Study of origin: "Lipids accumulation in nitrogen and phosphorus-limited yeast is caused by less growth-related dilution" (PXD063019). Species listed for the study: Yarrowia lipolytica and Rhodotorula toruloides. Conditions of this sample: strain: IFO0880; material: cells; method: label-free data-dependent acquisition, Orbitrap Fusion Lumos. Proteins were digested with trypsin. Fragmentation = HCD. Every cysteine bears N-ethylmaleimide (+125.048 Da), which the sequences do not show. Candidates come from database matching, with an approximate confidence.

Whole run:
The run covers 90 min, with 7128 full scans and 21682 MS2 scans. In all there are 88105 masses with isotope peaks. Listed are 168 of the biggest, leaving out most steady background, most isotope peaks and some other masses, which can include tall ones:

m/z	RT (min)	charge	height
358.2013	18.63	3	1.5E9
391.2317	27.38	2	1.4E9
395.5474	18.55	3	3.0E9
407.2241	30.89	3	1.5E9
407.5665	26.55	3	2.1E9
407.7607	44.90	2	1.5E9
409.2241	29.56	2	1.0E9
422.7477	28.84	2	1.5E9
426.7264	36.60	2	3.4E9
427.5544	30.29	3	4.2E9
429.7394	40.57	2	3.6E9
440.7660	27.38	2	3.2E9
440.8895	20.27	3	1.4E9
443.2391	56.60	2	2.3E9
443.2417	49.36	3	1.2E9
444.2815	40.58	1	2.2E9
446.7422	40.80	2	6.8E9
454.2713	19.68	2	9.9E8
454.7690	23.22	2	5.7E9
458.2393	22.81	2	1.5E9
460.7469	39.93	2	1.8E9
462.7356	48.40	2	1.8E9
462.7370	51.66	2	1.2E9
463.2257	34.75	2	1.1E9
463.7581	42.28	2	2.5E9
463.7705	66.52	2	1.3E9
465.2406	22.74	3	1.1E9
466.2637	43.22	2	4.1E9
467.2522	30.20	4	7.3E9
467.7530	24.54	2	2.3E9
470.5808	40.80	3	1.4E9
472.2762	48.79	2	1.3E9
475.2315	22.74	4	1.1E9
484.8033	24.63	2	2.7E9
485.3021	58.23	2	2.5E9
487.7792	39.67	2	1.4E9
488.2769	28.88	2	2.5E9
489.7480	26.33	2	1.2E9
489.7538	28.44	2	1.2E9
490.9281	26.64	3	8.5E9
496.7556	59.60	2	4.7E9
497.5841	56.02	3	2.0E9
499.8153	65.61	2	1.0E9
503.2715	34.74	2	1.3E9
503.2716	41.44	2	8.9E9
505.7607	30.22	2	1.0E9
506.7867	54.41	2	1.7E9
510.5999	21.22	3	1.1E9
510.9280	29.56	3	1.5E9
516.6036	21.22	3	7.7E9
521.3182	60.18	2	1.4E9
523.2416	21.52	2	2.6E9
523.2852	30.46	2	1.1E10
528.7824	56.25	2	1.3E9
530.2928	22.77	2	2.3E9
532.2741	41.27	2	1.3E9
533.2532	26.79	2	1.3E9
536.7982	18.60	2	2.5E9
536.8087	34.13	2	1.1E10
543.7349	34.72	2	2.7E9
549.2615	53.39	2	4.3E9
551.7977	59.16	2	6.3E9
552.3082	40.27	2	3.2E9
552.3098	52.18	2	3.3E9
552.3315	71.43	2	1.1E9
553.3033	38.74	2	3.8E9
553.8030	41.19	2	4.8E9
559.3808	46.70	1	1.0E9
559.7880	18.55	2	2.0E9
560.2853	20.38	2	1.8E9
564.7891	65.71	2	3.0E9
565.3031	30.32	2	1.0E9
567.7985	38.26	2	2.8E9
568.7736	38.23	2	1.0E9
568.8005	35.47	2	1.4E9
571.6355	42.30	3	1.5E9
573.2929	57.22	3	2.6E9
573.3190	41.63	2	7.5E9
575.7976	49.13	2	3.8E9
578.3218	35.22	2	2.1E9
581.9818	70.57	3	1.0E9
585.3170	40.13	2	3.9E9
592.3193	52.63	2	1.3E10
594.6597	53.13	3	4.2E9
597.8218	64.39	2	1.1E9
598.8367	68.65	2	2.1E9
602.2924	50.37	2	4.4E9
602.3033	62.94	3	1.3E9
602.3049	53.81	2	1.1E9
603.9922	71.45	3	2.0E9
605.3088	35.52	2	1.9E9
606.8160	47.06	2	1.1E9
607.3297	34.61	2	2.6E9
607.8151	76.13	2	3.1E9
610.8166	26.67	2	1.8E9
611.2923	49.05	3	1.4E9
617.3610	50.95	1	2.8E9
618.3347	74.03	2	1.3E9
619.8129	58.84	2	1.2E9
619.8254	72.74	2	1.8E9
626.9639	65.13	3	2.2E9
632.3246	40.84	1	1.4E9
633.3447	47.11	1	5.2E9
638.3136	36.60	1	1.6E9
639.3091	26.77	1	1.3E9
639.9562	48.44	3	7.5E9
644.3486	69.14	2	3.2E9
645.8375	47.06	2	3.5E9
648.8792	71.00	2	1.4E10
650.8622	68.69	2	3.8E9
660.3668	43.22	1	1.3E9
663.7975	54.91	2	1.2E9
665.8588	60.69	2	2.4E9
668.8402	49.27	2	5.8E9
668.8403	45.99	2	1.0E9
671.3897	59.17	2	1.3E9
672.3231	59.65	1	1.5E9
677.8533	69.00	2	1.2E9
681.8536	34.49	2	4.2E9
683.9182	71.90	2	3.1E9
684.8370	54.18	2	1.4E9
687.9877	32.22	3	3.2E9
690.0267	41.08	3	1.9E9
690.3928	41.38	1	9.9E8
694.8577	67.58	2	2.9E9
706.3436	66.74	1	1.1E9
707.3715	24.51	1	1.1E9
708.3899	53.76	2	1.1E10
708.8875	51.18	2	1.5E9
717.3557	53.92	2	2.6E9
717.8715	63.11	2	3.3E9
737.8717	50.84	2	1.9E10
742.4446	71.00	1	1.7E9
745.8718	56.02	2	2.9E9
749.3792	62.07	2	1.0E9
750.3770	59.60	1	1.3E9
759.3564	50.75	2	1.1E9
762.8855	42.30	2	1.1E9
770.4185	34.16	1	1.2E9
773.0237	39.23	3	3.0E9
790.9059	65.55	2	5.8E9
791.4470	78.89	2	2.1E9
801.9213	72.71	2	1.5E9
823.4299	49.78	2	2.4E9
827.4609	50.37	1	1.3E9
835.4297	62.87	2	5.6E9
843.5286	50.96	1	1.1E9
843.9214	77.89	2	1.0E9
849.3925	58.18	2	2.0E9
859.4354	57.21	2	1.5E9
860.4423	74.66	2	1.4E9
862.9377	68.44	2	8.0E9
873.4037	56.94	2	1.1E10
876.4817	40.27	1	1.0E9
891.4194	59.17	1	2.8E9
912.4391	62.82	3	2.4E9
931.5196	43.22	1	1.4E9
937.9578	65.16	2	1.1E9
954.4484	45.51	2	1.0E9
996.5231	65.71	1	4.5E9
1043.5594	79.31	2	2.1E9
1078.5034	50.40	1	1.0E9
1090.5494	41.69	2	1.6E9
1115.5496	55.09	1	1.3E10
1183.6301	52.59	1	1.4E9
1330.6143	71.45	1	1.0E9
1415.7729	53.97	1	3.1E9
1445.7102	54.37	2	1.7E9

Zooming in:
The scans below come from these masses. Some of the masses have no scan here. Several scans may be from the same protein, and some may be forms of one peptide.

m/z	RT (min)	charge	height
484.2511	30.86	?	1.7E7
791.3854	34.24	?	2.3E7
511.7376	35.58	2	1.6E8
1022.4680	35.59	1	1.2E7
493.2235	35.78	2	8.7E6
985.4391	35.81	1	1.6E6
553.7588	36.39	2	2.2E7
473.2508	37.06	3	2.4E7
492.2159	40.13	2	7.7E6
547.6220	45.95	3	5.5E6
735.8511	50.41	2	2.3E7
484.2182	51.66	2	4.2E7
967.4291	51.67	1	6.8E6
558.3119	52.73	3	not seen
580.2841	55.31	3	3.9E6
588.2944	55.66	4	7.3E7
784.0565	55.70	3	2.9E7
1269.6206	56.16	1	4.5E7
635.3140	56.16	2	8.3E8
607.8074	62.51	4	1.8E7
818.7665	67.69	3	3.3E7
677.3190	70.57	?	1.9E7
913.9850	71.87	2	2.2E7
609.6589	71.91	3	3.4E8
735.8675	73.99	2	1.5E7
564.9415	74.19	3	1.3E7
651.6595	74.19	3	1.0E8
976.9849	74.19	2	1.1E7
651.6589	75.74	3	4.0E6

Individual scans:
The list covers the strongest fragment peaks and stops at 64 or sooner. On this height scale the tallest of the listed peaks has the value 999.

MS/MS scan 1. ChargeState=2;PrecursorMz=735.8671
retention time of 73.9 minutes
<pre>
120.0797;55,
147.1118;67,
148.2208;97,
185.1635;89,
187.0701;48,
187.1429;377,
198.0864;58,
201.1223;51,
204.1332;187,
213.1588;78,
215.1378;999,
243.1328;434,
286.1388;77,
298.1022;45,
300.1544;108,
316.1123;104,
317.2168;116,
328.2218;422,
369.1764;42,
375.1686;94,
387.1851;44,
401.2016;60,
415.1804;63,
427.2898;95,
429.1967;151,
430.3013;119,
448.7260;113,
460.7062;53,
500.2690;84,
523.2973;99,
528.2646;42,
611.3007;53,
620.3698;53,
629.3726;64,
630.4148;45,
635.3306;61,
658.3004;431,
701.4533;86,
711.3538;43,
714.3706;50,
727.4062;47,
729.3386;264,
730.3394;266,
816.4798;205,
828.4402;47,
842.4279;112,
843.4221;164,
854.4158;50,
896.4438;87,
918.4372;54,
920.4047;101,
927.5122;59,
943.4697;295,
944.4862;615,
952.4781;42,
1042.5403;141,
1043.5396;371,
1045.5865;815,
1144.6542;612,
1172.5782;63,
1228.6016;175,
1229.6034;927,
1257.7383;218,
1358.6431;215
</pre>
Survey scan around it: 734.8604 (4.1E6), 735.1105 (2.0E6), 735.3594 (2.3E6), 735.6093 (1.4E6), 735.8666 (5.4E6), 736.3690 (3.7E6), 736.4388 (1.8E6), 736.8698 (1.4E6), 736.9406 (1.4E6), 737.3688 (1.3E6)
Candidates:
- IEGEVTIAPWCK: 99%
Source protein: Uncharacterized protein (FGENESH: predicted gene_9.223, A0A0K3CP98)
Matched peaks:
y1	147.1118
a2	215.1378
b2	243.1328
internal-GEV	286.1388
internal-EGE-H2O	298.1022
b3	300.1544
internal-EGE	316.1123
y2	375.1686
internal-GEVT	387.1851
a4	401.2016
internal-EGEV	415.1804
b4	429.1967
a5	500.2690
b5	528.2646
b6-H2O	611.3007
y4	658.3004
y5	729.3386
y6	842.4279
y7	943.4697
y8	1042.5403
y10	1228.6016

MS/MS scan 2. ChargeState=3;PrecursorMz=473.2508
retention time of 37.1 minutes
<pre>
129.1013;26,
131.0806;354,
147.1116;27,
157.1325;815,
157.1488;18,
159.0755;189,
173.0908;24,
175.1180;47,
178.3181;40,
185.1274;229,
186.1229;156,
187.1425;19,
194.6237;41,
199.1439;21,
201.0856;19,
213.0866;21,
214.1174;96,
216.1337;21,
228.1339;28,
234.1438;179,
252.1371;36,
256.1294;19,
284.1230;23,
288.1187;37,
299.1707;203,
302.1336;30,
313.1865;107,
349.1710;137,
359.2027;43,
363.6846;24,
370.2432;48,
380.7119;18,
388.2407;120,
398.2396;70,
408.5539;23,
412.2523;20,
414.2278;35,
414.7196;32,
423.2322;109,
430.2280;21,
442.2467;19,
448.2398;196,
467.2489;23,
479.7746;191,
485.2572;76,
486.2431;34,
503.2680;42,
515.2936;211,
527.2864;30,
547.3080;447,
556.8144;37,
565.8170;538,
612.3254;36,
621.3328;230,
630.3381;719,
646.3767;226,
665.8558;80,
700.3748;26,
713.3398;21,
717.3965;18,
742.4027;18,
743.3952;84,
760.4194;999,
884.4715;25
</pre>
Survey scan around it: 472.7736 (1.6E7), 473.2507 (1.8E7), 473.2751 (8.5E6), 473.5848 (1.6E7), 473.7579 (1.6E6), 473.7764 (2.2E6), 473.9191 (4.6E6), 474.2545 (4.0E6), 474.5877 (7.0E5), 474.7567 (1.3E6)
Candidates:
- SAETALQTLN[+0.9840]GRR: 99%
Source protein: BY PROTMAP: gi|472581238|gb|EMS18982.1| polyadenylate-binding protein [Rhodosporidium toruloides NP11] gi|647399965|emb|CDR44981.1| RHTO0S10e03862g1_1 [Rhodosporidium toruloides] (FGENESH: predicted gene_6.245, A0A0K3CFW4)
Matched peaks:
a2	131.0806
internal-AL-CO	157.1325
b2	159.0755
internal-TA	173.0908
y1	175.1180
internal-AL	185.1274
y3 2+	194.6237
internal-AE	201.0856
y4 2+	252.1371
internal-AET-H2O	284.1230
b3	288.1187
internal-AET	302.1336
internal-ALQ	313.1865
y6 2+	359.2027
y3	388.2407
y7-H2O 2+	414.2278
y7-NH3 2+	414.7196
y7 2+	423.2322
parent-H2O 3+	467.2489
y8 2+	479.7746
y4-H2O	485.2572
y4-NH3	486.2431
y4	503.2680
y9 2+	515.2936
y10-H2O 2+	556.8144
y10 2+	565.8170
y11-H2O 2+	621.3328
y11 2+	630.3381
y12 2+	665.8558
y6-NH3	700.3748
y6	717.3965

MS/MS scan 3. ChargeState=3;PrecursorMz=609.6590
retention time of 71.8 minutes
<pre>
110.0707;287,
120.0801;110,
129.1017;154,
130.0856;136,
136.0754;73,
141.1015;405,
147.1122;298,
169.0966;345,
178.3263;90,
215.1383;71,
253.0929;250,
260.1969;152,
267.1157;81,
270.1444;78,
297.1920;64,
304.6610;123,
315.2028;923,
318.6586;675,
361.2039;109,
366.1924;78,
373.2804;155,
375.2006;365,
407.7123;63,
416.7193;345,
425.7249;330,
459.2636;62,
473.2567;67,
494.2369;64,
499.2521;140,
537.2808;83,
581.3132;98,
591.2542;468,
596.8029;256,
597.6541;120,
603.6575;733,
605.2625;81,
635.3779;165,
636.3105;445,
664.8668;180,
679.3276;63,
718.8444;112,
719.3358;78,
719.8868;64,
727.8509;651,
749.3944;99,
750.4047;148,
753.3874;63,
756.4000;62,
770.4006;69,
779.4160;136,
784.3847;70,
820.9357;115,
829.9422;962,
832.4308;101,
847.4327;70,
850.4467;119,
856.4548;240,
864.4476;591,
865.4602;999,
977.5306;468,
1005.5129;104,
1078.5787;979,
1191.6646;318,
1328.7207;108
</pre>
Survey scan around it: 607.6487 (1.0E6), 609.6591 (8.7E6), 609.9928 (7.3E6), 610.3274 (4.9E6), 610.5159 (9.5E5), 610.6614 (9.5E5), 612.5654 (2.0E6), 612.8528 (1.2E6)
Candidates:
- PATTQHLTINDFDLLK: 99%
Source protein: non-specific serine/threonine protein kinase (AAT19DRAFT_11459, A0A2S9ZWU0)
Matched peaks:
immonium H	110.0707
immonium F	120.0801
y1-H2O	129.1017
y1-NH3	130.0856
a2	141.1015
y1	147.1122
b2	169.0966
internal-LT	215.1383
y2	260.1969
b3	270.1444
b6 2+	318.6586
b7-H2O 2+	366.1924
y3	373.2804
b7 2+	375.2006
b8-H2O 2+	416.7193
b8 2+	425.7249
b9-H2O 2+	473.2567
b5	499.2521
b11 2+	596.8029
parent-H2O 3+	603.6575
y5	635.3779
b6	636.3105
y11 2+	664.8668
b13-H2O 2+	718.8444
b13-NH3 2+	719.3358
y12-H2O 2+	719.8868
b13 2+	727.8509
b7	749.3944
y6	750.4047
y13 2+	779.4160
b14 2+	784.3847
y14-H2O 2+	820.9357
y14 2+	829.9422
b8-H2O	832.4308
b8	850.4467
y15-H2O 2+	856.4548
y7	864.4476
y15 2+	865.4602
y8	977.5306
y9	1078.5787
y10	1191.6646
y11	1328.7207

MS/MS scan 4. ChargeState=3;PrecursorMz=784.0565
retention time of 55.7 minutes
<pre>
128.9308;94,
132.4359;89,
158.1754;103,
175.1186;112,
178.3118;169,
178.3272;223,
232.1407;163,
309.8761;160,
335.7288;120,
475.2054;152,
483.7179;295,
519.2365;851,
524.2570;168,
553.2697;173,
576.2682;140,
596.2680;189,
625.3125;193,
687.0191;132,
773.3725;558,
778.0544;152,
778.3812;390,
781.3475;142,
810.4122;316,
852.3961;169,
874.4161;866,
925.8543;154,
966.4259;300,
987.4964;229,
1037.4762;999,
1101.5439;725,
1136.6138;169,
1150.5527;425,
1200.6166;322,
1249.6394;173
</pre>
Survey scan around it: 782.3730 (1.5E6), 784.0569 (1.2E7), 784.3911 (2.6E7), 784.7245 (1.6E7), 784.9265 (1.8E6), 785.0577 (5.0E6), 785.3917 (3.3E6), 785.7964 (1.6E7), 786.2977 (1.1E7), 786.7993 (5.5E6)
Candidates:
- LDTHENAANAIVNLTGTM[+15.9949]VHGR: 99%
Source protein: BY PROTMAP: gi|472581238|gb|EMS18982.1| polyadenylate-binding protein [Rhodosporidium toruloides NP11] gi|647399965|emb|CDR44981.1| RHTO0S10e03862g1_1 [Rhodosporidium toruloides] (FGENESH: predicted gene_6.245, A0A0K3CFW4)
Matched peaks:
y1	175.1186
y2	232.1407
b9-NH3 2+	475.2054
b9 2+	483.7179
b10 2+	519.2365
b5	596.2680
b12 2+	625.3125
y7	773.3725
parent-H2O 3+	778.0544
parent-NH3 3+	778.3812
b7	781.3475
b8	852.3961
y8	874.4161
b9	966.4259
y9	987.4964
b10	1037.4762
y10	1101.5439
y11-CH4SO	1136.6138
b11	1150.5527
y11	1200.6166

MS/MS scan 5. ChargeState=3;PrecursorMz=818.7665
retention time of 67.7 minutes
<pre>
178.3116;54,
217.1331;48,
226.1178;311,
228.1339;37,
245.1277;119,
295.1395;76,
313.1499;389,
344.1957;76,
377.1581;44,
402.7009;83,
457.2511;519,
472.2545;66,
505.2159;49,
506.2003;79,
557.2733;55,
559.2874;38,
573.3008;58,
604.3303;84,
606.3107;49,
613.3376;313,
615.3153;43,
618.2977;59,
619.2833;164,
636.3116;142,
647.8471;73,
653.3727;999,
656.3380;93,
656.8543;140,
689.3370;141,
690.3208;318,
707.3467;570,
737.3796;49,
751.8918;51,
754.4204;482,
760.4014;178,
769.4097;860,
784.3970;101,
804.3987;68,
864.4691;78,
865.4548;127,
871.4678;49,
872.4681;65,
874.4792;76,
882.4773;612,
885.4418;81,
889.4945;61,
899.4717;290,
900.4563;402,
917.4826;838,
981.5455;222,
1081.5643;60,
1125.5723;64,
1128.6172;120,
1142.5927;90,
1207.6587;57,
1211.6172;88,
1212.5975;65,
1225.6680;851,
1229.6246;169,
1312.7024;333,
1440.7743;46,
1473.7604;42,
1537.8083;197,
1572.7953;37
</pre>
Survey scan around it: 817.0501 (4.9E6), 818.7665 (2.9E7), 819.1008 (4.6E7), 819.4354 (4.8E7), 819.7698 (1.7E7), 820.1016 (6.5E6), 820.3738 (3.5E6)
Candidates:
- QHGAELAPIPQSPFVQTPVPAGGR: 99%
Source protein: Uncharacterized protein (FGENESH: predicted gene_9.223, A0A0K3CP98)
Matched peaks:
internal-PF-CO	217.1331
internal-PQ	226.1178
internal-VQ	228.1339
internal-PF	245.1277
internal-PQS-H2O	295.1395
internal-PQS	313.1499
internal-PFV	344.1957
b4-NH3	377.1581
b8 2+	402.7009
y5	457.2511
internal-PFVQ	472.2545
b5-H2O	505.2159
b5-NH3	506.2003
internal-PQSPF	557.2733
internal-PFVQT	573.3008
y12-H2O 2+	604.3303
b12-H2O 2+	606.3107
y12 2+	613.3376
b12 2+	615.3153
b6-H2O	618.2977
b6-NH3	619.2833
b6	636.3116
y13-H2O 2+	647.8471
y7	653.3727
internal-PQSPFV	656.3380
y13 2+	656.8543
b7-H2O	689.3370
b7-NH3	690.3208
b7	707.3467
b14 2+	737.3796
y8	754.4204
y15-H2O 2+	760.4014
y15 2+	769.4097
b8	804.3987
y9-H2O	864.4691
y9-NH3	865.4548
y17 2+	874.4792
y9	882.4773
a9	889.4945
b9-H2O	899.4717
b9-NH3	900.4563
b9	917.4826
y10	981.5455
b11-NH3	1125.5723
y11	1128.6172
b11	1142.5927
y12-H2O	1207.6587
b12-H2O	1211.6172
b12-NH3	1212.5975
y12	1225.6680
b12	1229.6246
y13	1312.7024
b14	1473.7604
y15	1537.8083

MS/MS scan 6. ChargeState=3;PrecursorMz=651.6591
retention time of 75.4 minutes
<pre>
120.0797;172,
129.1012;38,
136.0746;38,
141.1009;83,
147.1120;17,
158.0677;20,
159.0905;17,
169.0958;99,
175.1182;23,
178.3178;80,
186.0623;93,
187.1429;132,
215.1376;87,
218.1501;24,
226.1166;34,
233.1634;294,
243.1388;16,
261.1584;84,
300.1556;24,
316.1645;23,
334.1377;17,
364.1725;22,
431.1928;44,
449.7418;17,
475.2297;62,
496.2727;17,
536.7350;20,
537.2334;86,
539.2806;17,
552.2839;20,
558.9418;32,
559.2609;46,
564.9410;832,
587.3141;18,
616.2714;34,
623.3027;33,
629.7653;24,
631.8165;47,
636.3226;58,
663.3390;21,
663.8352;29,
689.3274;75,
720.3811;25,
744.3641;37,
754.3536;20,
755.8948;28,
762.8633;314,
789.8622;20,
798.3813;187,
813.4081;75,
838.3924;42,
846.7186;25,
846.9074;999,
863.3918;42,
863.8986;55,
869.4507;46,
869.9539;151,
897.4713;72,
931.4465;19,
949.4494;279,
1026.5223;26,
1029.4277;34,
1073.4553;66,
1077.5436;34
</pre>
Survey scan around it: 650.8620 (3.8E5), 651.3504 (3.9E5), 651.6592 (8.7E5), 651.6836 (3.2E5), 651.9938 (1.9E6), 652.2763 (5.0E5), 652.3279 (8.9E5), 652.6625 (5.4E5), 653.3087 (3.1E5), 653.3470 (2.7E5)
Candidates:
- FLPAFDANKPTDQWFR: 99%
Source protein: non-specific serine/threonine protein kinase (AAT19DRAFT_11459, A0A2S9ZWU0)
Matched peaks:
immonium F	120.0797
internal-PA-CO	141.1009
immonium W	159.0905
internal-PA	169.0958
y1	175.1182
a2	233.1634
b2	261.1584
internal-PAF	316.1645
internal-AFD	334.1377
internal-PAFD	431.1928
y7 2+	475.2297
y8 2+	539.2806
y14 3+	564.9410
internal-PAFDAN	616.2714
y10-NH3 2+	623.3027
y10 2+	631.8165
y4	636.3226
y11 2+	689.3274
b7-H2O	744.3641
y12-NH3 2+	754.3536
y12 2+	762.8633
y13-NH3 2+	789.8622
y13 2+	798.3813
y14-NH3 2+	838.3924
y14 2+	846.9074
y7-H2O	931.4465
y7	949.4494
y8	1077.5436

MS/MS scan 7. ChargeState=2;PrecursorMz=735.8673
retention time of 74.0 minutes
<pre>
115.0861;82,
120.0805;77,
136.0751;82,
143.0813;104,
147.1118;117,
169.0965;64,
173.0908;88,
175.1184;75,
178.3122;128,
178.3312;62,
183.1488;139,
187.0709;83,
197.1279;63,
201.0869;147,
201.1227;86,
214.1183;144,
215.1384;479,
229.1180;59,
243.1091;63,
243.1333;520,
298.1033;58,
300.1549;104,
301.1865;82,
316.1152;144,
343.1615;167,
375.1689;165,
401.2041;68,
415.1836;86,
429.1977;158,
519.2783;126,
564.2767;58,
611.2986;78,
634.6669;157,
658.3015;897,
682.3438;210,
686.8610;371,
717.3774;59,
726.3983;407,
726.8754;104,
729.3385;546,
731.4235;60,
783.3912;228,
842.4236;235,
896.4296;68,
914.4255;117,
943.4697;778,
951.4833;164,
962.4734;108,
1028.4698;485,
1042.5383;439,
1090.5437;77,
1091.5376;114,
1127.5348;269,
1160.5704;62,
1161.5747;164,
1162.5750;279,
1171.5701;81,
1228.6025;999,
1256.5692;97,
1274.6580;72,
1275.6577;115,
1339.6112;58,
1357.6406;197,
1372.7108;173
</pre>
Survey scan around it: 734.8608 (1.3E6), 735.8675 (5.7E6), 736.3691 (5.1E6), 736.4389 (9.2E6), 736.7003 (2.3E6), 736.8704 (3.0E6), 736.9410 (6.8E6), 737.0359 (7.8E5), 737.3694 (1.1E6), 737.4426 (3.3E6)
The same precursor as scan 1 and at about the same time. Recurring here: scan 1's y1, y2, y4, y5, y6, y7, y8 and y10.
Candidates:
- IEGEVTIAPWCK: 99%
Source protein: Uncharacterized protein (FGENESH: predicted gene_9.223, A0A0K3CP98)
Matched peaks:
y1	147.1118
internal-AP	169.0965
internal-EG	187.0709
internal-VT	201.1227
a2	215.1384
internal-EV	229.1180
b2	243.1333
internal-EGE-H2O	298.1033
b3	300.1549
internal-EGE	316.1152
y2	375.1689
a4	401.2041
internal-EGEV	415.1836
b4	429.1977
b6-H2O	611.2986
y4	658.3015
y5	729.3385
y6	842.4236
y7	943.4697
y8	1042.5383
y9	1171.5701
y10	1228.6025
y11	1357.6406

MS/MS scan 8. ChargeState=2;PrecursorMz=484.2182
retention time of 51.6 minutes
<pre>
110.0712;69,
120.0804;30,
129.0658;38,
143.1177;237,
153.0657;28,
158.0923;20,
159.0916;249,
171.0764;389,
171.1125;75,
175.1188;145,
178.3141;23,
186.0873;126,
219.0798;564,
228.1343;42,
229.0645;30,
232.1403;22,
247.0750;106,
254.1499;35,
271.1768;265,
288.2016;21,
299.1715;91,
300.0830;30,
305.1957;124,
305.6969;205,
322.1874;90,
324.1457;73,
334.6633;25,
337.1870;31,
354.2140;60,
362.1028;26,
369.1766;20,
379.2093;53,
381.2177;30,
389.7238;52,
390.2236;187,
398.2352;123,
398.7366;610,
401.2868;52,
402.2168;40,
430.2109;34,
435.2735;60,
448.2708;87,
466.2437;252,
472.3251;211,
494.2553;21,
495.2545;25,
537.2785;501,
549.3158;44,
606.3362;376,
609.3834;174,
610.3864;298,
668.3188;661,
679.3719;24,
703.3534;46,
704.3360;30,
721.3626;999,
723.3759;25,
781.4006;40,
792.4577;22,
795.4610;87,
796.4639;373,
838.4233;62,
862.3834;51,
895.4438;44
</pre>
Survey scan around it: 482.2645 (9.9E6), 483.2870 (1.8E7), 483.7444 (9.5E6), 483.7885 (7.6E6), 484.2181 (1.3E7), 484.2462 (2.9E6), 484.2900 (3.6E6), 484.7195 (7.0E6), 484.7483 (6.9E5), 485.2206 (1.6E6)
Candidates:
- DMDGNLFR: 99%
Source protein: BY PROTMAP: gi|342319412|gb|EGU11361.1| Glycosyltransferase family 69 protein [Rhodotorula glutinis ATCC 204091] (FGENESH: predicted gene_8.444, A0A0K3CIE2)
Matched peaks:
immonium F	120.0804
y1-NH3	158.0923
y1	175.1188
a2	219.0798
b2-H2O	229.0645
b2	247.0750
y2	322.1874
b3	362.1028
y3	435.2735
y4	549.3158
y5	606.3362
y6-H2O	703.3534
y6-NH3	704.3360
y6	721.3626
Apparently also in the isolation window: AGGLMASFGR [z=2] - b2 129.0658, b3 186.0873, y2 232.1403, b4 299.1715, y3 379.2093, b5 430.2109, y4 466.2437, y5 537.2785, y6 668.3188, y7 781.4006, y8 838.4233, y9 895.4438

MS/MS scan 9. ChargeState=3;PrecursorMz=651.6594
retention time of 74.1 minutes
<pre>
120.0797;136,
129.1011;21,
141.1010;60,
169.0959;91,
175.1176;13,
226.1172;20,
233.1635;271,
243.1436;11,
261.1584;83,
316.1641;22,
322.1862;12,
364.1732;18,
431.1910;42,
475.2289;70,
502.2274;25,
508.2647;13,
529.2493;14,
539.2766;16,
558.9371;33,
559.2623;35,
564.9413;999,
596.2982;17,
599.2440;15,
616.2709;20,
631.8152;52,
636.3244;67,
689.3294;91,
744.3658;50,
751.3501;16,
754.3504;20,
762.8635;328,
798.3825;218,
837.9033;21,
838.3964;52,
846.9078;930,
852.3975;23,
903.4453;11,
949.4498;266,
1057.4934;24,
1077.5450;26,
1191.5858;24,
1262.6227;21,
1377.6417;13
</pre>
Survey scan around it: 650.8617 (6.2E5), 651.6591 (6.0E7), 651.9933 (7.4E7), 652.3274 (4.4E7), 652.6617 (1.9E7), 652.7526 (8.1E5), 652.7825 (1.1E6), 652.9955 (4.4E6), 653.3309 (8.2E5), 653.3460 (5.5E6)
The same precursor as scan 6. Recurring here: that scan's y8, y8 2+, y10 2+, y11 2+, y12 2+, y13 2+, y14 2+ and y14 3+.
Candidates:
- FLPAFDANKPTDQWFR: 99%
Source protein: non-specific serine/threonine protein kinase (AAT19DRAFT_11459, A0A2S9ZWU0)
Matched peaks:
immonium F	120.0797
internal-PA-CO	141.1010
internal-PA	169.0959
y1	175.1176
a2	233.1635
internal-NK	243.1436
b2	261.1584
internal-PAF	316.1641
y2	322.1862
internal-PAFD	431.1910
y7 2+	475.2289
internal-PAFDA	502.2274
y3	508.2647
y8 2+	539.2766
y14 3+	564.9413
y9 2+	596.2982
internal-PAFDAN	616.2709
y10 2+	631.8152
y4	636.3244
y11 2+	689.3294
b7-H2O	744.3658
y5	751.3501
y12-NH3 2+	754.3504
y12 2+	762.8635
y13 2+	798.3825
y14-H2O 2+	837.9033
y14-NH3 2+	838.3964
y14 2+	846.9078
y6	852.3975
y15 2+	903.4453
y7	949.4498
y8	1077.5450
y9	1191.5858
y10	1262.6227
y11	1377.6417

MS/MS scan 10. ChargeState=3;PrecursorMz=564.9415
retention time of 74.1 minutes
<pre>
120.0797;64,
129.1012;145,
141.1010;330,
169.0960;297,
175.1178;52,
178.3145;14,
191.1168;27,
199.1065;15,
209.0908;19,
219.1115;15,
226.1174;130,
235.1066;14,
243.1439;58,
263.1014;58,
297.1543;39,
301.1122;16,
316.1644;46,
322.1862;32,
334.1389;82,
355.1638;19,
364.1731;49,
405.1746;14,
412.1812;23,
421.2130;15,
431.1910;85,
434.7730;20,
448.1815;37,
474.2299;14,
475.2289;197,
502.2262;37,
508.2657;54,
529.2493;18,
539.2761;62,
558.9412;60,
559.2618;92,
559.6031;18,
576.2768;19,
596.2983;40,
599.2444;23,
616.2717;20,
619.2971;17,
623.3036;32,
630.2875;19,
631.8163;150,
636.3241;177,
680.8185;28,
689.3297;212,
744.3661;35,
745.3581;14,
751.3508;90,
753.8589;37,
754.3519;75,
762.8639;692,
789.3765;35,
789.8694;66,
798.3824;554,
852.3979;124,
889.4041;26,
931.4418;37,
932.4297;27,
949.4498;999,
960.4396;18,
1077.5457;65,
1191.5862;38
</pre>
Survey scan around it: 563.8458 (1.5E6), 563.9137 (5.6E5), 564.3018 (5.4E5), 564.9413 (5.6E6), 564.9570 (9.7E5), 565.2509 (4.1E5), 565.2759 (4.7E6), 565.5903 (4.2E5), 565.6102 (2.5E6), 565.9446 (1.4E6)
Relative to scan 6, this peptide measures about 260.15 Da lighter. The peaks in common include scan 6's y7, y7 2+, y8, y8 2+, y10 2+, y11 2+, y12 2+ and y13 2+.
Candidates:
- PAFDANKPTDQWFR: 99%
Source protein: non-specific serine/threonine protein kinase (AAT19DRAFT_11459, A0A2S9ZWU0)
Matched peaks:
immonium F	120.0797
a2	141.1010
b2	169.0960
y1	175.1178
internal-AF-CO	191.1168
internal-PT	199.1065
internal-AF	219.1115
internal-FD-CO	235.1066
internal-NK	243.1439
internal-FD	263.1014
internal-DAN	301.1122
b3	316.1644
y2	322.1862
internal-AFD	334.1389
b7-NH3 2+	364.1731
internal-AFDA	405.1746
b8 2+	421.2130
b4	431.1910
internal-FDAN	448.1815
a5	474.2299
y7 2+	475.2289
b5	502.2262
y3	508.2657
b10 2+	529.2493
y8 2+	539.2761
parent-H2O 3+	558.9412
parent-NH3 3+	559.2618
y9 2+	596.2983
b6-NH3	599.2444
b6	616.2717
y4-NH3	619.2971
y10-NH3 2+	623.3036
y10 2+	631.8163
y4	636.3241
y11-NH3 2+	680.8185
y11 2+	689.3297
b7	744.3661
y5	751.3508
y12-H2O 2+	753.8589
y12-NH3 2+	754.3519
y12 2+	762.8639
y13-H2O 2+	789.3765
y13-NH3 2+	789.8694
y13 2+	798.3824
y6	852.3979
y7-H2O	931.4418
y7-NH3	932.4297
y7	949.4498
y8	1077.5457
y9	1191.5862

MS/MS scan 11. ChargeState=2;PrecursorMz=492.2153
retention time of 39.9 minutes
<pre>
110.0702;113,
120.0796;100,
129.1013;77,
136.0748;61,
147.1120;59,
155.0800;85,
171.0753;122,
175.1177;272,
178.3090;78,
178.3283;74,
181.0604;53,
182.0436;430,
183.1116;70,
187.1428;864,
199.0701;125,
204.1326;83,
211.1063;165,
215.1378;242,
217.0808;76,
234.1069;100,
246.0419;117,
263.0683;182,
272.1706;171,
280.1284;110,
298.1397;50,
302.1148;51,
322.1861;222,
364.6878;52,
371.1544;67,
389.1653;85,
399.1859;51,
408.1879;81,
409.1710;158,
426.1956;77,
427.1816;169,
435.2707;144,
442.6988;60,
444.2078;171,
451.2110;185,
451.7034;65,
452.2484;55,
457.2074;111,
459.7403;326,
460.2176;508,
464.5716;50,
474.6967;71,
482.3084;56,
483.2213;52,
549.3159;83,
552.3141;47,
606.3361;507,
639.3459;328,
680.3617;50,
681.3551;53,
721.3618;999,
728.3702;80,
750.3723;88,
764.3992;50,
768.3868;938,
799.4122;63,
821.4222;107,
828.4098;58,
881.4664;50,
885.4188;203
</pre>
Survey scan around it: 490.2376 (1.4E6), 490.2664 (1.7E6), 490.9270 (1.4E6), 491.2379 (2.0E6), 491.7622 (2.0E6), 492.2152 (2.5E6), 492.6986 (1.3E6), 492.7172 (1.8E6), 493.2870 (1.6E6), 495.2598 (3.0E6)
Against scan 8, this peptide measures about 15.99 Da heavier. Shared peaks include that scan's y1, y2, y3, y4, y5 and y6. Shifted by that mass: that scan's b2 to 263.0683.
Candidates:
- DM[+15.9949]DGNLFR: 99%
Source protein: BY PROTMAP: gi|342319412|gb|EGU11361.1| Glycosyltransferase family 69 protein [Rhodotorula glutinis ATCC 204091] (FGENESH: predicted gene_8.444, A0A0K3CIE2)
Matched peaks:
immonium F	120.0796
y1	175.1177
b2-CH4SO	199.0701
b2	263.0683
y2	322.1861
y7-NH3 2+	426.1956
y3	435.2707
parent-CH4SO 2+	460.2176
y4	549.3159
y5	606.3361
y6	721.3618

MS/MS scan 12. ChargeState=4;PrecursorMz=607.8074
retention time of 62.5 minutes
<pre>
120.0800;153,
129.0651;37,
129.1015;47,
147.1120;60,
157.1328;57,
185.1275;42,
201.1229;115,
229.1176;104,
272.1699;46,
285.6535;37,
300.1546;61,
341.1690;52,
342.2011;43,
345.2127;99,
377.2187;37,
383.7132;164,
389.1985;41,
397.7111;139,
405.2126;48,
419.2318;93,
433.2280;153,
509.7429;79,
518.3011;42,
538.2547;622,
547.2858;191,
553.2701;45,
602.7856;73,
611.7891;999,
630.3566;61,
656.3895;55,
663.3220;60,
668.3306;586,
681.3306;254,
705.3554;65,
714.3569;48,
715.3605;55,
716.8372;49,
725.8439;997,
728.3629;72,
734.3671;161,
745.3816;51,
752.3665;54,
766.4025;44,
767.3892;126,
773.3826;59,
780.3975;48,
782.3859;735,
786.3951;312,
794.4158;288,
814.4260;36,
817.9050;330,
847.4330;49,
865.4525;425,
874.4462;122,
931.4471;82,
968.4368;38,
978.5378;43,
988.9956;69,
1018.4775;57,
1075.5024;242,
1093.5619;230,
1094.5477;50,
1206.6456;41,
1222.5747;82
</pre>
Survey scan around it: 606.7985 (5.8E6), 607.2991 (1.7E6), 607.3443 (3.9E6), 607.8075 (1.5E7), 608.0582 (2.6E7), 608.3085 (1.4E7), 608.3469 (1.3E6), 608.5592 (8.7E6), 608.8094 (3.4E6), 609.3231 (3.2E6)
Candidates:
- AGVSHTQLALDLFGSGEDREPTK: 99%
Source protein: BY PROTMAP: gi|342319412|gb|EGU11361.1| Glycosyltransferase family 69 protein [Rhodotorula glutinis ATCC 204091] (FGENESH: predicted gene_8.444, A0A0K3CIE2)
Matched peaks:
immonium F	120.0800
b2	129.0651
y1-H2O	129.1015
y1	147.1120
internal-LA-CO	157.1328
internal-LA	185.1275
y4-NH3 2+	229.1176
internal-ALD	300.1546
b7 2+	341.1690
internal-LDL	342.2011
y3	345.2127
b8-NH3 2+	389.1985
b8 2+	397.7111
internal-LFGS	405.2126
b9 2+	433.2280
y9 2+	509.7429
y10 2+	538.2547
b11 2+	547.2858
b6	553.2701
y11-H2O 2+	602.7856
y11 2+	611.7891
y5	630.3566
b7-H2O	663.3220
y12 2+	668.3306
b7	681.3306
y19 3+	705.3554
y13-H2O 2+	716.8372
y13 2+	725.8439
y6-NH3	728.3629
y20 3+	734.3671
y6	745.3816
y21 3+	767.3892
y14-H2O 2+	773.3826
y14 2+	782.3859
y22 3+	786.3951
b8	794.4158
y15 2+	817.9050
b9	865.4525
y16 2+	874.4462
y8	931.4471
b10	978.5378
y18 2+	988.9956
y9	1018.4775
y10	1075.5024
b11	1093.5619
b12	1206.6456
y11	1222.5747

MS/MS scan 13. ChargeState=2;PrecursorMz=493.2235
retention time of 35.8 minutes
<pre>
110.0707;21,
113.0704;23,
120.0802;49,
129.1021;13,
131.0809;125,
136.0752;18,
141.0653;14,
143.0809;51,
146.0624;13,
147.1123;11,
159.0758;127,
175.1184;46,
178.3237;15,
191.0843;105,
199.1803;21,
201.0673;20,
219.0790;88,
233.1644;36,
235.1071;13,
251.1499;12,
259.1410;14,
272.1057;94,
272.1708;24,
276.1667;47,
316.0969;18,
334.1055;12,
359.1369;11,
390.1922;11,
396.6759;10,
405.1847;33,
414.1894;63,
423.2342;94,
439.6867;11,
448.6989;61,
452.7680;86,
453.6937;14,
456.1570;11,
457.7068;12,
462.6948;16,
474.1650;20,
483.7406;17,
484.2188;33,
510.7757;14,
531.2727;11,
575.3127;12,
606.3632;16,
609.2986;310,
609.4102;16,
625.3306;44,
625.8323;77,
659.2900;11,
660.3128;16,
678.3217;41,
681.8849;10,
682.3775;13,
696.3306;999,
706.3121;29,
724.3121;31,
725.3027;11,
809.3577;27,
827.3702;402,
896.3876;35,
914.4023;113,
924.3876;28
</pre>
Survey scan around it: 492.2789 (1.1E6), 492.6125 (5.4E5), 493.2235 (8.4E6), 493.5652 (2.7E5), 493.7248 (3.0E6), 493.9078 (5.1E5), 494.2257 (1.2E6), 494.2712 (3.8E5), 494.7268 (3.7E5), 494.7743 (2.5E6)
Candidates:
- ASMSDAFTR: 99%
Source protein: RHTO0S01e09208g1_1 (RHTO0S_01e09208g, A0A061AEC2)
Matched peaks:
immonium F	120.0802
a2	131.0809
b2-H2O	141.0653
b2	159.0758
y1	175.1184
internal-SM-CO	191.0843
internal-SM-H2O	201.0673
internal-SM	219.0790
y2-NH3	259.1410
b3-H2O	272.1057
y2	276.1667
internal-MSD-H2O	316.0969
internal-MSD	334.1055
b4-H2O	359.1369
y7-H2O 2+	405.1847
y7 2+	414.1894
y3	423.2342
y8-H2O 2+	448.6989
y8 2+	457.7068
b5-H2O	474.1650
parent-H2O 2+	484.2188
y5	609.2986
y6-H2O	678.3217
y6	696.3306
y7-H2O	809.3577
y7	827.3702
y8-H2O	896.3876
y8	914.4023

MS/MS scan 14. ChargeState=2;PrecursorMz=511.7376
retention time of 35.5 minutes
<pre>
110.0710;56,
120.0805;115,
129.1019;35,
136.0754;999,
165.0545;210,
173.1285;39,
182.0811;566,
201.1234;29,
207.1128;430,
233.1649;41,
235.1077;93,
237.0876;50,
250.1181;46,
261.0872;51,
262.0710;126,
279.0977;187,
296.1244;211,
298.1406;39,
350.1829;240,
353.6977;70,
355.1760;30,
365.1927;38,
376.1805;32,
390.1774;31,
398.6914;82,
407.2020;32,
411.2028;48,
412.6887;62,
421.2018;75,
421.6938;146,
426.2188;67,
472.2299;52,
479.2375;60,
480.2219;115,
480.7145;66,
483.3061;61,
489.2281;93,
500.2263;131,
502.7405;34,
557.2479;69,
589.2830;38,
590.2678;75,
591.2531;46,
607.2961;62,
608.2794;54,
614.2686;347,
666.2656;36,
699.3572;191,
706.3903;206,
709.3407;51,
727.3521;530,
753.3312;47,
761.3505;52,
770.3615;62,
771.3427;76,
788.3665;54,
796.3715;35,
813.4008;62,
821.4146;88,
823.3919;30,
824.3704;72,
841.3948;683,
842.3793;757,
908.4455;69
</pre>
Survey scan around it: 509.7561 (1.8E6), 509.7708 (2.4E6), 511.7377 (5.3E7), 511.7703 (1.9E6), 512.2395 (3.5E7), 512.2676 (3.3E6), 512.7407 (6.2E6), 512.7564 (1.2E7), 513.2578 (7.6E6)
Candidates:
- SFQHGGINY: 99%
Source protein: BY PROTMAP: gi|472581238|gb|EMS18982.1| polyadenylate-binding protein [Rhodosporidium toruloides NP11] gi|647399965|emb|CDR44981.1| RHTO0S10e03862g1_1 [Rhodosporidium toruloides] (FGENESH: predicted gene_6.245, A0A0K3CFW4)
Matched peaks:
immonium H	110.0710
immonium F	120.0805
immonium Y	136.0754
y1	182.0811
a2	207.1128
b2	235.1077
y2-NH3	279.0977
y2	296.1244
b7-H2O 2+	355.1760
internal-HGGI	365.1927
b8-NH3 2+	412.6887
b8 2+	421.2018
a4	472.2299
b4	500.2263
b5	557.2479
b6	614.2686
a7	699.3572
b7-H2O	709.3407
b7	727.3521
y7-NH3	771.3427
y7	788.3665
a8	813.4008
b8-H2O	823.3919
b8-NH3	824.3704
b8	841.3948

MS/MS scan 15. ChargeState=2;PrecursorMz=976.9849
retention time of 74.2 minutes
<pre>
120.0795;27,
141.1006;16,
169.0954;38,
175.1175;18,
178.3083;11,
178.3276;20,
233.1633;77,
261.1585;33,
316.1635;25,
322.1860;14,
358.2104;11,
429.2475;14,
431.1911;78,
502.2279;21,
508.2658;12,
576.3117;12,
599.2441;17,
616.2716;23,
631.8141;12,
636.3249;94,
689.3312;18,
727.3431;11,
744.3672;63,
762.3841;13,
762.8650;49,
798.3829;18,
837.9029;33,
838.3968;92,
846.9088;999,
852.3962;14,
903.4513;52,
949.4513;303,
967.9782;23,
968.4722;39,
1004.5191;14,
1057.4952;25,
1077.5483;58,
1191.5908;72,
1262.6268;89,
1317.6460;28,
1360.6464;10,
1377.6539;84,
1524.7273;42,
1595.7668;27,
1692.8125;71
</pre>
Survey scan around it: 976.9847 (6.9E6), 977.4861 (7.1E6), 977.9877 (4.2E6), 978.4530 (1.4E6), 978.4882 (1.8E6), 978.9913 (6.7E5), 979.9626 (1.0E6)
The same neutral mass as scan 6, at another charge. The peaks in common include that scan's y4, y7, y8, y10 2+, y11 2+, y12 2+, y13 2+ and y14 2+.
Candidates:
- FLPAFDANKPTDQWFR: 99%
Source protein: non-specific serine/threonine protein kinase (AAT19DRAFT_11459, A0A2S9ZWU0)
Matched peaks:
immonium F	120.0795
internal-PA-CO	141.1006
internal-PA	169.0954
y1	175.1175
a2	233.1633
b2	261.1585
internal-PAF	316.1635
y2	322.1860
b3	358.2104
b4	429.2475
internal-PAFD	431.1911
internal-PAFDA	502.2279
y3	508.2658
b5	576.3117
internal-PAFDAN	616.2716
y10 2+	631.8141
y4	636.3249
y11 2+	689.3312
b7-H2O	744.3672
b7	762.3841
y12 2+	762.8650
y13 2+	798.3829
y14-H2O 2+	837.9029
y14-NH3 2+	838.3968
y14 2+	846.9088
y6	852.3962
y15 2+	903.4513
y7	949.4513
parent-H2O 2+	967.9782
parent-NH3 2+	968.4722
b9	1004.5191
y8	1077.5483
y9	1191.5908
y10	1262.6268
b12	1317.6460
y11	1377.6539
y12	1524.7273
y13	1595.7668
y14	1692.8125

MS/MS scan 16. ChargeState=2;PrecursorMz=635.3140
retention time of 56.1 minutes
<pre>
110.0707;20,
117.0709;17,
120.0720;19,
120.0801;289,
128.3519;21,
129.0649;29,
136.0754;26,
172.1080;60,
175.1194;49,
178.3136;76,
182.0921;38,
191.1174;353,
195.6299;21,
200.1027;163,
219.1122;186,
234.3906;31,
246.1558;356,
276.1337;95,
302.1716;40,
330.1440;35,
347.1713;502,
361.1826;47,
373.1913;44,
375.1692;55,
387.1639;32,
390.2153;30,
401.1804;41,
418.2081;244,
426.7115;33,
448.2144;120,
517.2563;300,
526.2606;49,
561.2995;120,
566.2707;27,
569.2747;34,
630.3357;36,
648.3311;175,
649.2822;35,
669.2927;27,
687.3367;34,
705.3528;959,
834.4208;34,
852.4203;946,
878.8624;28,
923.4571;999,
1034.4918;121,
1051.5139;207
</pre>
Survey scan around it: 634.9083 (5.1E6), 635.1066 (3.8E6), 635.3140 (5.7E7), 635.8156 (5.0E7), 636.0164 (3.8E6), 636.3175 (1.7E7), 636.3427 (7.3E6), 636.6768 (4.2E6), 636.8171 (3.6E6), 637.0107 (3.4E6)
Candidates:
- AFQAFGSLSDAR: 99%
Source protein: BY PROTMAP: gi|472581238|gb|EMS18982.1| polyadenylate-binding protein [Rhodosporidium toruloides NP11] gi|647399965|emb|CDR44981.1| RHTO0S10e03862g1_1 [Rhodosporidium toruloides] (FGENESH: predicted gene_6.245, A0A0K3CFW4)
Matched peaks:
immonium F	120.0801
internal-QA-CO	172.1080
y1	175.1194
a2	191.1174
internal-QA	200.1027
b2	219.1122
y2	246.1558
internal-FQ	276.1337
b3-NH3	330.1440
b3	347.1713
y3	361.1826
a4	390.2153
b4-NH3	401.1804
b4	418.2081
y8 2+	426.7115
y4	448.2144
y10-H2O 2+	517.2563
y10 2+	526.2606
y5	561.2995
y6	648.3311
y7-H2O	687.3367
y7	705.3528
y8	852.4203
y9	923.4571
y10-NH3	1034.4918
y10	1051.5139

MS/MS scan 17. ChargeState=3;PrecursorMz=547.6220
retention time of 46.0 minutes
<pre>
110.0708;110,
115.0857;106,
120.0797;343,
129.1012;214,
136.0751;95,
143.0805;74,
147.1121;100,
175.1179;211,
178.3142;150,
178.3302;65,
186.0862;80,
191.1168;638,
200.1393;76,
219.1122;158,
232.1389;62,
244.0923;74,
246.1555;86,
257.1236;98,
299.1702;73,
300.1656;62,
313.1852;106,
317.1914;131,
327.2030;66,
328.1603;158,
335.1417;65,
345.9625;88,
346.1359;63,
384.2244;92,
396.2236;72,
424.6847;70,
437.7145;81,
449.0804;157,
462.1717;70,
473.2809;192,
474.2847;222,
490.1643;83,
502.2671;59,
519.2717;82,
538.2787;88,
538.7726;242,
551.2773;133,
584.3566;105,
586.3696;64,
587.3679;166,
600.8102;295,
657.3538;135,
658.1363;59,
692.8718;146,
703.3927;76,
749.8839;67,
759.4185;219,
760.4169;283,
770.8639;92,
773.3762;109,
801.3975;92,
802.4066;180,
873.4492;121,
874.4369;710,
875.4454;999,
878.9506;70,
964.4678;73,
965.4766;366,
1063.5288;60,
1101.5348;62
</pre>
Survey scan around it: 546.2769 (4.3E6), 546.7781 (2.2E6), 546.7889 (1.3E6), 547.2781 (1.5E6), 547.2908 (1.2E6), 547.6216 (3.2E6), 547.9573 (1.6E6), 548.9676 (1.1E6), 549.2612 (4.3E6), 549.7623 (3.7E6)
Against scan 4, the neutral mass is about 709.30 Da lighter. Recurring here: that scan's y1, y2, y7 and y10. Shifted by that mass: scan 4's b9 to 257.1236 (b3 here).
Candidates:
- AANAIVNLTGTM[+15.9949]VHGR: 85%
- AANAIVNLTGTMVH[+15.9949]GR: 10%
Source protein: BY PROTMAP: gi|472581238|gb|EMS18982.1| polyadenylate-binding protein [Rhodosporidium toruloides NP11] gi|647399965|emb|CDR44981.1| RHTO0S10e03862g1_1 [Rhodosporidium toruloides] (FGENESH: predicted gene_6.245, A0A0K3CFW4)
Matched peaks under the best match:
immonium H	110.0708
a2	115.0857
b2	143.0805
y1	175.1179
y2	232.1389
b3	257.1236
internal-NAI	299.1702
a4	300.1656
internal-IVN	327.2030
b4	328.1603
y8 2+	437.7145
y10 2+	551.2773
y11 2+	600.8102
y12 2+	657.3538
y13 2+	692.8718
y14 2+	749.8839
y7	773.3762
y8	874.4369
y10	1101.5348

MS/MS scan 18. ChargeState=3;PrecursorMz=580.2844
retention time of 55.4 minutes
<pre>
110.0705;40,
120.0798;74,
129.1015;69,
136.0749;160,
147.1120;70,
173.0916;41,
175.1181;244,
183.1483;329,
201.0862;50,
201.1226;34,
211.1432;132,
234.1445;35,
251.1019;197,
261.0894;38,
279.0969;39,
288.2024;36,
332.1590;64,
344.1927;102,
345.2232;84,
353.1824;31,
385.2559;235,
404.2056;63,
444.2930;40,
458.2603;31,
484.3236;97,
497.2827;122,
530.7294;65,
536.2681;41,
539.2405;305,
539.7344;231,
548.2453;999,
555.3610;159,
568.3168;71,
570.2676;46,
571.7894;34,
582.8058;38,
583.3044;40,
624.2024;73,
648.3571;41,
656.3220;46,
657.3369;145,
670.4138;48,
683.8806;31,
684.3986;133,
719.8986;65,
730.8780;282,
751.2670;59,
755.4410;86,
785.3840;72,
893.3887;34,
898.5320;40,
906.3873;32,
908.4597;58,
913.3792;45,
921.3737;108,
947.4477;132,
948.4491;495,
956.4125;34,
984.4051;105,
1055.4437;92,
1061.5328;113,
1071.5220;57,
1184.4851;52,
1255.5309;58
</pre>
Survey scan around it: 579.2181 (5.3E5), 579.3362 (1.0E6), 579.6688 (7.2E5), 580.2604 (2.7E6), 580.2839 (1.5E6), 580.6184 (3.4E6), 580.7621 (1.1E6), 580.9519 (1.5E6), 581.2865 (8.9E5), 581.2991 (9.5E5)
Candidates:
- DYFDRESAAEAVPLR: 99%
Source protein: Uncharacterized protein (FGENESH: predicted gene_9.223, A0A0K3CP98)
Matched peaks:
immonium F	120.0798
immonium Y	136.0749
y1	175.1181
a2	251.1019
b2-H2O	261.0894
b2	279.0969
y2	288.2024
y3	385.2559
y4	484.3236
internal-FDRE	548.2453
y5	555.3610
y12 2+	657.3369
y6	684.3986
y13 2+	730.8780
y7	755.4410
a8	956.4125
b8	984.4051
b9	1055.4437
b10	1184.4851
b11	1255.5309

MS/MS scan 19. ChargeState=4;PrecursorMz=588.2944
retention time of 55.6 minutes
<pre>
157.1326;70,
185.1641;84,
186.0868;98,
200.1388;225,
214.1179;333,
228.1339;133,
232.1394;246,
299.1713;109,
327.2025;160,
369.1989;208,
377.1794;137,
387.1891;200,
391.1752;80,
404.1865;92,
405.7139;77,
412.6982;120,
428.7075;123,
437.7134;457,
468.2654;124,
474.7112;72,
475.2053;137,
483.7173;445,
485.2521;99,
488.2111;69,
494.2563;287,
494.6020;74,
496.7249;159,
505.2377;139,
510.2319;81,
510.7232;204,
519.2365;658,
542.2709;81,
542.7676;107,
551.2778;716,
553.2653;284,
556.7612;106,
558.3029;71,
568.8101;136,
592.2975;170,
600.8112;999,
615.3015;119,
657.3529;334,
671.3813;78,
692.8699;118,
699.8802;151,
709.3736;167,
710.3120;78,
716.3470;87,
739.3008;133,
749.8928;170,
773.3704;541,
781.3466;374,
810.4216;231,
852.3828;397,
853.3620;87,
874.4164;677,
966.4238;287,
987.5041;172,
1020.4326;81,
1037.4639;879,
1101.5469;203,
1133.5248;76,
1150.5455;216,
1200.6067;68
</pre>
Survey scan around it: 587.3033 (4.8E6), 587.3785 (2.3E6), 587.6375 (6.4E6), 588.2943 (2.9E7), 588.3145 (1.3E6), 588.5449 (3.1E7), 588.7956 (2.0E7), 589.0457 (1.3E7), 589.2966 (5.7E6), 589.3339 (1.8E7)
Same neutral mass as scan 4, in a different charge state and at about the same time. Recurring here: scan 4's b10 2+, b11, y2, y7, y8, y9, y10 and y11.
Candidates:
- LDTHENAANAIVNLTGTM[+15.9949]VHGR: 99%
Source protein: BY PROTMAP: gi|472581238|gb|EMS18982.1| polyadenylate-binding protein [Rhodosporidium toruloides NP11] gi|647399965|emb|CDR44981.1| RHTO0S10e03862g1_1 [Rhodosporidium toruloides] (FGENESH: predicted gene_6.245, A0A0K3CFW4)
Matched peaks:
internal-NA	186.0868
internal-NL-CO	200.1388
internal-VN	214.1179
internal-NL	228.1339
y2	232.1394
internal-NAI	299.1713
internal-IVN	327.2025
y3	369.1989
y7 2+	387.1891
b7 2+	391.1752
y8-CH4SO 2+	405.7139
y8-H2O 2+	428.7075
y8 2+	437.7134
y4	468.2654
b9-H2O 2+	474.7112
b9-NH3 2+	475.2053
b9 2+	483.7173
y9-H2O 2+	485.2521
y9 2+	494.2563
b10-H2O 2+	510.2319
b10-NH3 2+	510.7232
b10 2+	519.2365
y10-H2O 2+	542.2709
y10-NH3 2+	542.7676
y10 2+	551.2778
y11-CH4SO 2+	568.8101
y11-NH3 2+	592.2975
y11 2+	600.8112
y5	615.3015
y12 2+	657.3529
y13 2+	692.8699
y7-CH4SO	709.3736
b6	710.3120
y6	716.3470
y14 2+	749.8928
y7	773.3704
b7	781.3466
y8-CH4SO	810.4216
b8	852.3828
y8	874.4164
b9	966.4238
y9	987.5041
b10-NH3	1020.4326
b10	1037.4639
y10	1101.5469
b11-NH3	1133.5248
b11	1150.5455
y11	1200.6067

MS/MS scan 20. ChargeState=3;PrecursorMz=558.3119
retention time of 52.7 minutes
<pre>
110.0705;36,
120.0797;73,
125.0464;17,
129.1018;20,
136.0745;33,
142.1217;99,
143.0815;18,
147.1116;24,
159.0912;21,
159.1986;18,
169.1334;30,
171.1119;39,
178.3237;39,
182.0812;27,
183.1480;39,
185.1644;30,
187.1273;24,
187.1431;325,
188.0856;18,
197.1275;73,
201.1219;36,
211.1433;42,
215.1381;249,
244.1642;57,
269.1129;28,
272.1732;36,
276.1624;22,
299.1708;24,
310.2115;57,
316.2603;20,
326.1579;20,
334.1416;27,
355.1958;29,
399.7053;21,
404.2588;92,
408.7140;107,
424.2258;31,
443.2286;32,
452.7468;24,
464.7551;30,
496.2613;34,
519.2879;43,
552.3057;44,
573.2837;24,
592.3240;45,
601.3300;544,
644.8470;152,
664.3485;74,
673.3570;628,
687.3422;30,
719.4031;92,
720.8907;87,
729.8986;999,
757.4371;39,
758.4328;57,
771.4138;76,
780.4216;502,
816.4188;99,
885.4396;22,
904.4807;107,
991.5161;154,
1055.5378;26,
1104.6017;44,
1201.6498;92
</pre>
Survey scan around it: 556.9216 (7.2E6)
Candidates:
- ITLGSPLSGQSLDTRK: 99%
Source protein: BY PROTMAP: gi|342319412|gb|EGU11361.1| Glycosyltransferase family 69 protein [Rhodotorula glutinis ATCC 204091] (FGENESH: predicted gene_8.444, A0A0K3CIE2)
Matched peaks:
y1-H2O	129.1018
y1	147.1116
internal-LG	171.1119
internal-PL-CO	183.1480
a2	187.1431
b2-H2O	197.1275
internal-LS	201.1219
internal-PL	211.1433
b2	215.1381
b3-H2O	310.2115
internal-LGSP	355.1958
y3	404.2588
y8 2+	452.7468
y9 2+	496.2613
y4	519.2879
parent-H2O 3+	552.3057
y11-H2O 2+	592.3240
y11 2+	601.3300
y12 2+	644.8470
y13-H2O 2+	664.3485
y13 2+	673.3570
y6	719.4031
y14-H2O 2+	720.8907
y14 2+	729.8986
y15-H2O 2+	771.4138
y15 2+	780.4216
y8	904.4807
y9	991.5161
y10	1104.6017
y11	1201.6498

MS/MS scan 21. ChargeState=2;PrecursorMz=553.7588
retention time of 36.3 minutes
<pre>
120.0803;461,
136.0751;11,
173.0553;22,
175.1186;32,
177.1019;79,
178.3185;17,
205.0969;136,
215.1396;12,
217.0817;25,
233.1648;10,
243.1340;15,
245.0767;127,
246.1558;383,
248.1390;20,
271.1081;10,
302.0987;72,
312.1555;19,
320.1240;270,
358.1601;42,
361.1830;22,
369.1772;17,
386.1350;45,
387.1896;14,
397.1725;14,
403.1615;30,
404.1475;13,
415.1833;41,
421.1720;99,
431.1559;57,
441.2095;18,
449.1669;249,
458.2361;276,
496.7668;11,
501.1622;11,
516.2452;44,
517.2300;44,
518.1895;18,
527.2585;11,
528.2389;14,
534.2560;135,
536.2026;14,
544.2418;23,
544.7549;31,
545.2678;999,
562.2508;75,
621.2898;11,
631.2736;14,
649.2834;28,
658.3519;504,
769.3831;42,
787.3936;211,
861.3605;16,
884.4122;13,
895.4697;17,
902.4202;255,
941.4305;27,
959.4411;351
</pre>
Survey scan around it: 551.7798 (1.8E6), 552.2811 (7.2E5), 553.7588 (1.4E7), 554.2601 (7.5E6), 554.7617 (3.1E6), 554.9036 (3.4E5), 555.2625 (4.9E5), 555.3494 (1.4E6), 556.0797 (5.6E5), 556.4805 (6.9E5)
Candidates:
- FGDEISPDAR: 99%
Source protein: non-specific serine/threonine protein kinase (AAT19DRAFT_11459, A0A2S9ZWU0)
Matched peaks:
immonium F	120.0803
internal-GD	173.0553
y1	175.1186
a2	177.1019
b2	205.0969
internal-EI-CO	215.1396
internal-DE-CO	217.0817
internal-EI	243.1340
internal-DE	245.0767
y2	246.1558
internal-GDE	302.0987
b3	320.1240
internal-DEI	358.1601
y3	361.1830
internal-GDEI	415.1833
a4	421.1720
b4-H2O	431.1559
y4-NH3	441.2095
b4	449.1669
y4	458.2361
y5-H2O	527.2585
y5-NH3	528.2389
a5	534.2560
b5-H2O	544.2418
parent-H2O 2+	544.7549
y5	545.2678
b5	562.2508
a6	621.2898
b6-H2O	631.2736
b6	649.2834
y6	658.3519
y7-H2O	769.3831
y7	787.3936
b8	861.3605
y8-H2O	884.4122
y8	902.4202
y9-H2O	941.4305
y9	959.4411

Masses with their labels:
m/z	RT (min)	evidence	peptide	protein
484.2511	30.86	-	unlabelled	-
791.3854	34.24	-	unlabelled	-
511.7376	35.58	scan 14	SFQHGGINY	BY PROTMAP: gi|472581238|gb|EMS18982.1| polyadenylate-binding protein [Rhodosporidium toruloides NP11] gi|647399965|emb|CDR44981.1| RHTO0S10e03862g1_1 [Rhodosporidium toruloides] (A0A0K3CFW4)
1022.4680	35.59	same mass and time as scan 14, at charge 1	SFQHGGINY	BY PROTMAP: gi|472581238|gb|EMS18982.1| polyadenylate-binding protein [Rhodosporidium toruloides NP11] gi|647399965|emb|CDR44981.1| RHTO0S10e03862g1_1 [Rhodosporidium toruloides] (A0A0K3CFW4)
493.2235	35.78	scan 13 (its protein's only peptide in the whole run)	ASMSDAFTR	RHTO0S01e09208g1_1 (A0A061AEC2) (rests on one peptide)
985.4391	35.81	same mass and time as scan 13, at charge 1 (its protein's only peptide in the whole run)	ASMSDAFTR	RHTO0S01e09208g1_1 (A0A061AEC2) (rests on one peptide)
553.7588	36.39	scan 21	FGDEISPDAR	non-specific serine/threonine protein kinase (A0A2S9ZWU0)
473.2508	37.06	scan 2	SAETALQTLN[+0.9840]GRR	BY PROTMAP: gi|472581238|gb|EMS18982.1| polyadenylate-binding protein [Rhodosporidium toruloides NP11] gi|647399965|emb|CDR44981.1| RHTO0S10e03862g1_1 [Rhodosporidium toruloides] (A0A0K3CFW4)
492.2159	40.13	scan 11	DM[+15.9949]DGNLFR	BY PROTMAP: gi|342319412|gb|EGU11361.1| Glycosyltransferase family 69 protein [Rhodotorula glutinis ATCC 204091] (A0A0K3CIE2)
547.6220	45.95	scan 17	AANAIVNLTGTM[+15.9949]VHGR (site uncertain)	BY PROTMAP: gi|472581238|gb|EMS18982.1| polyadenylate-binding protein [Rhodosporidium toruloides NP11] gi|647399965|emb|CDR44981.1| RHTO0S10e03862g1_1 [Rhodosporidium toruloides] (A0A0K3CFW4)
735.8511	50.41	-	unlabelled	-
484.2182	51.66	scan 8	DMDGNLFR	BY PROTMAP: gi|342319412|gb|EGU11361.1| Glycosyltransferase family 69 protein [Rhodotorula glutinis ATCC 204091] (A0A0K3CIE2)
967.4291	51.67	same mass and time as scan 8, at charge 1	DMDGNLFR	BY PROTMAP: gi|342319412|gb|EGU11361.1| Glycosyltransferase family 69 protein [Rhodotorula glutinis ATCC 204091] (A0A0K3CIE2)
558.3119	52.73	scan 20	ITLGSPLSGQSLDTRK	BY PROTMAP: gi|342319412|gb|EGU11361.1| Glycosyltransferase family 69 protein [Rhodotorula glutinis ATCC 204091] (A0A0K3CIE2)
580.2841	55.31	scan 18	DYFDRESAAEAVPLR	Uncharacterized protein (A0A0K3CP98)
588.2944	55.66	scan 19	LDTHENAANAIVNLTGTM[+15.9949]VHGR	BY PROTMAP: gi|472581238|gb|EMS18982.1| polyadenylate-binding protein [Rhodosporidium toruloides NP11] gi|647399965|emb|CDR44981.1| RHTO0S10e03862g1_1 [Rhodosporidium toruloides] (A0A0K3CFW4)
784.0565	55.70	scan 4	LDTHENAANAIVNLTGTM[+15.9949]VHGR	BY PROTMAP: gi|472581238|gb|EMS18982.1| polyadenylate-binding protein [Rhodosporidium toruloides NP11] gi|647399965|emb|CDR44981.1| RHTO0S10e03862g1_1 [Rhodosporidium toruloides] (A0A0K3CFW4)
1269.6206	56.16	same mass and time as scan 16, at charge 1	AFQAFGSLSDAR	BY PROTMAP: gi|472581238|gb|EMS18982.1| polyadenylate-binding protein [Rhodosporidium toruloides NP11] gi|647399965|emb|CDR44981.1| RHTO0S10e03862g1_1 [Rhodosporidium toruloides] (A0A0K3CFW4)
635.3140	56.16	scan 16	AFQAFGSLSDAR	BY PROTMAP: gi|472581238|gb|EMS18982.1| polyadenylate-binding protein [Rhodosporidium toruloides NP11] gi|647399965|emb|CDR44981.1| RHTO0S10e03862g1_1 [Rhodosporidium toruloides] (A0A0K3CFW4)
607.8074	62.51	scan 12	AGVSHTQLALDLFGSGEDREPTK	BY PROTMAP: gi|342319412|gb|EGU11361.1| Glycosyltransferase family 69 protein [Rhodotorula glutinis ATCC 204091] (A0A0K3CIE2)
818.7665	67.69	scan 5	QHGAELAPIPQSPFVQTPVPAGGR	Uncharacterized protein (A0A0K3CP98)
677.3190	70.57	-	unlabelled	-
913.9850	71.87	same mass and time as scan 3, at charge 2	PATTQHLTINDFDLLK	non-specific serine/threonine protein kinase (A0A2S9ZWU0)
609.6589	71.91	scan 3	PATTQHLTINDFDLLK	non-specific serine/threonine protein kinase (A0A2S9ZWU0)
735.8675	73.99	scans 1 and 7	IEGEVTIAPWCK	Uncharacterized protein (A0A0K3CP98)
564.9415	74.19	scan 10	PAFDANKPTDQWFR	non-specific serine/threonine protein kinase (A0A2S9ZWU0)
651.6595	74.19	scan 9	FLPAFDANKPTDQWFR	non-specific serine/threonine protein kinase (A0A2S9ZWU0)
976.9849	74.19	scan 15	FLPAFDANKPTDQWFR	non-specific serine/threonine protein kinase (A0A2S9ZWU0)
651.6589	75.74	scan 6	FLPAFDANKPTDQWFR	non-specific serine/threonine protein kinase (A0A2S9ZWU0)

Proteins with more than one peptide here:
- Scans 1, 5, 7 and 18: 3 peptides of Uncharacterized protein (FGENESH: predicted gene_9.223, A0A0K3CP98). These scans cover residues 694-708, 799-810 and 951-974 of its 1291 residues.
- Scans 2, 4, 14, 16, 17 and 19: 5 peptides of BY PROTMAP: gi|472581238|gb|EMS18982.1| polyadenylate-binding protein [Rhodosporidium toruloides NP11] gi|647399965|emb|CDR44981.1| RHTO0S10e03862g1_1 [Rhodosporidium toruloides] (FGENESH: predicted gene_6.245, A0A0K3CFW4). These scans cover residues 64-72, 82-94, 139-150 and 285-306 of its 406 residues.
- Scans 3, 6, 9, 10, 15 and 21: 4 peptides of non-specific serine/threonine protein kinase (AAT19DRAFT_11459, A0A2S9ZWU0). These scans cover residues 175-190, 206-221 and 434-443 of its 547 residues.
- Scans 8, 11, 12 and 20: 3 peptides of BY PROTMAP: gi|342319412|gb|EGU11361.1| Glycosyltransferase family 69 protein [Rhodotorula glutinis ATCC 204091] (FGENESH: predicted gene_8.444, A0A0K3CIE2). These scans cover residues 584-599, 851-858 and 1312-1334 of its 1387 residues.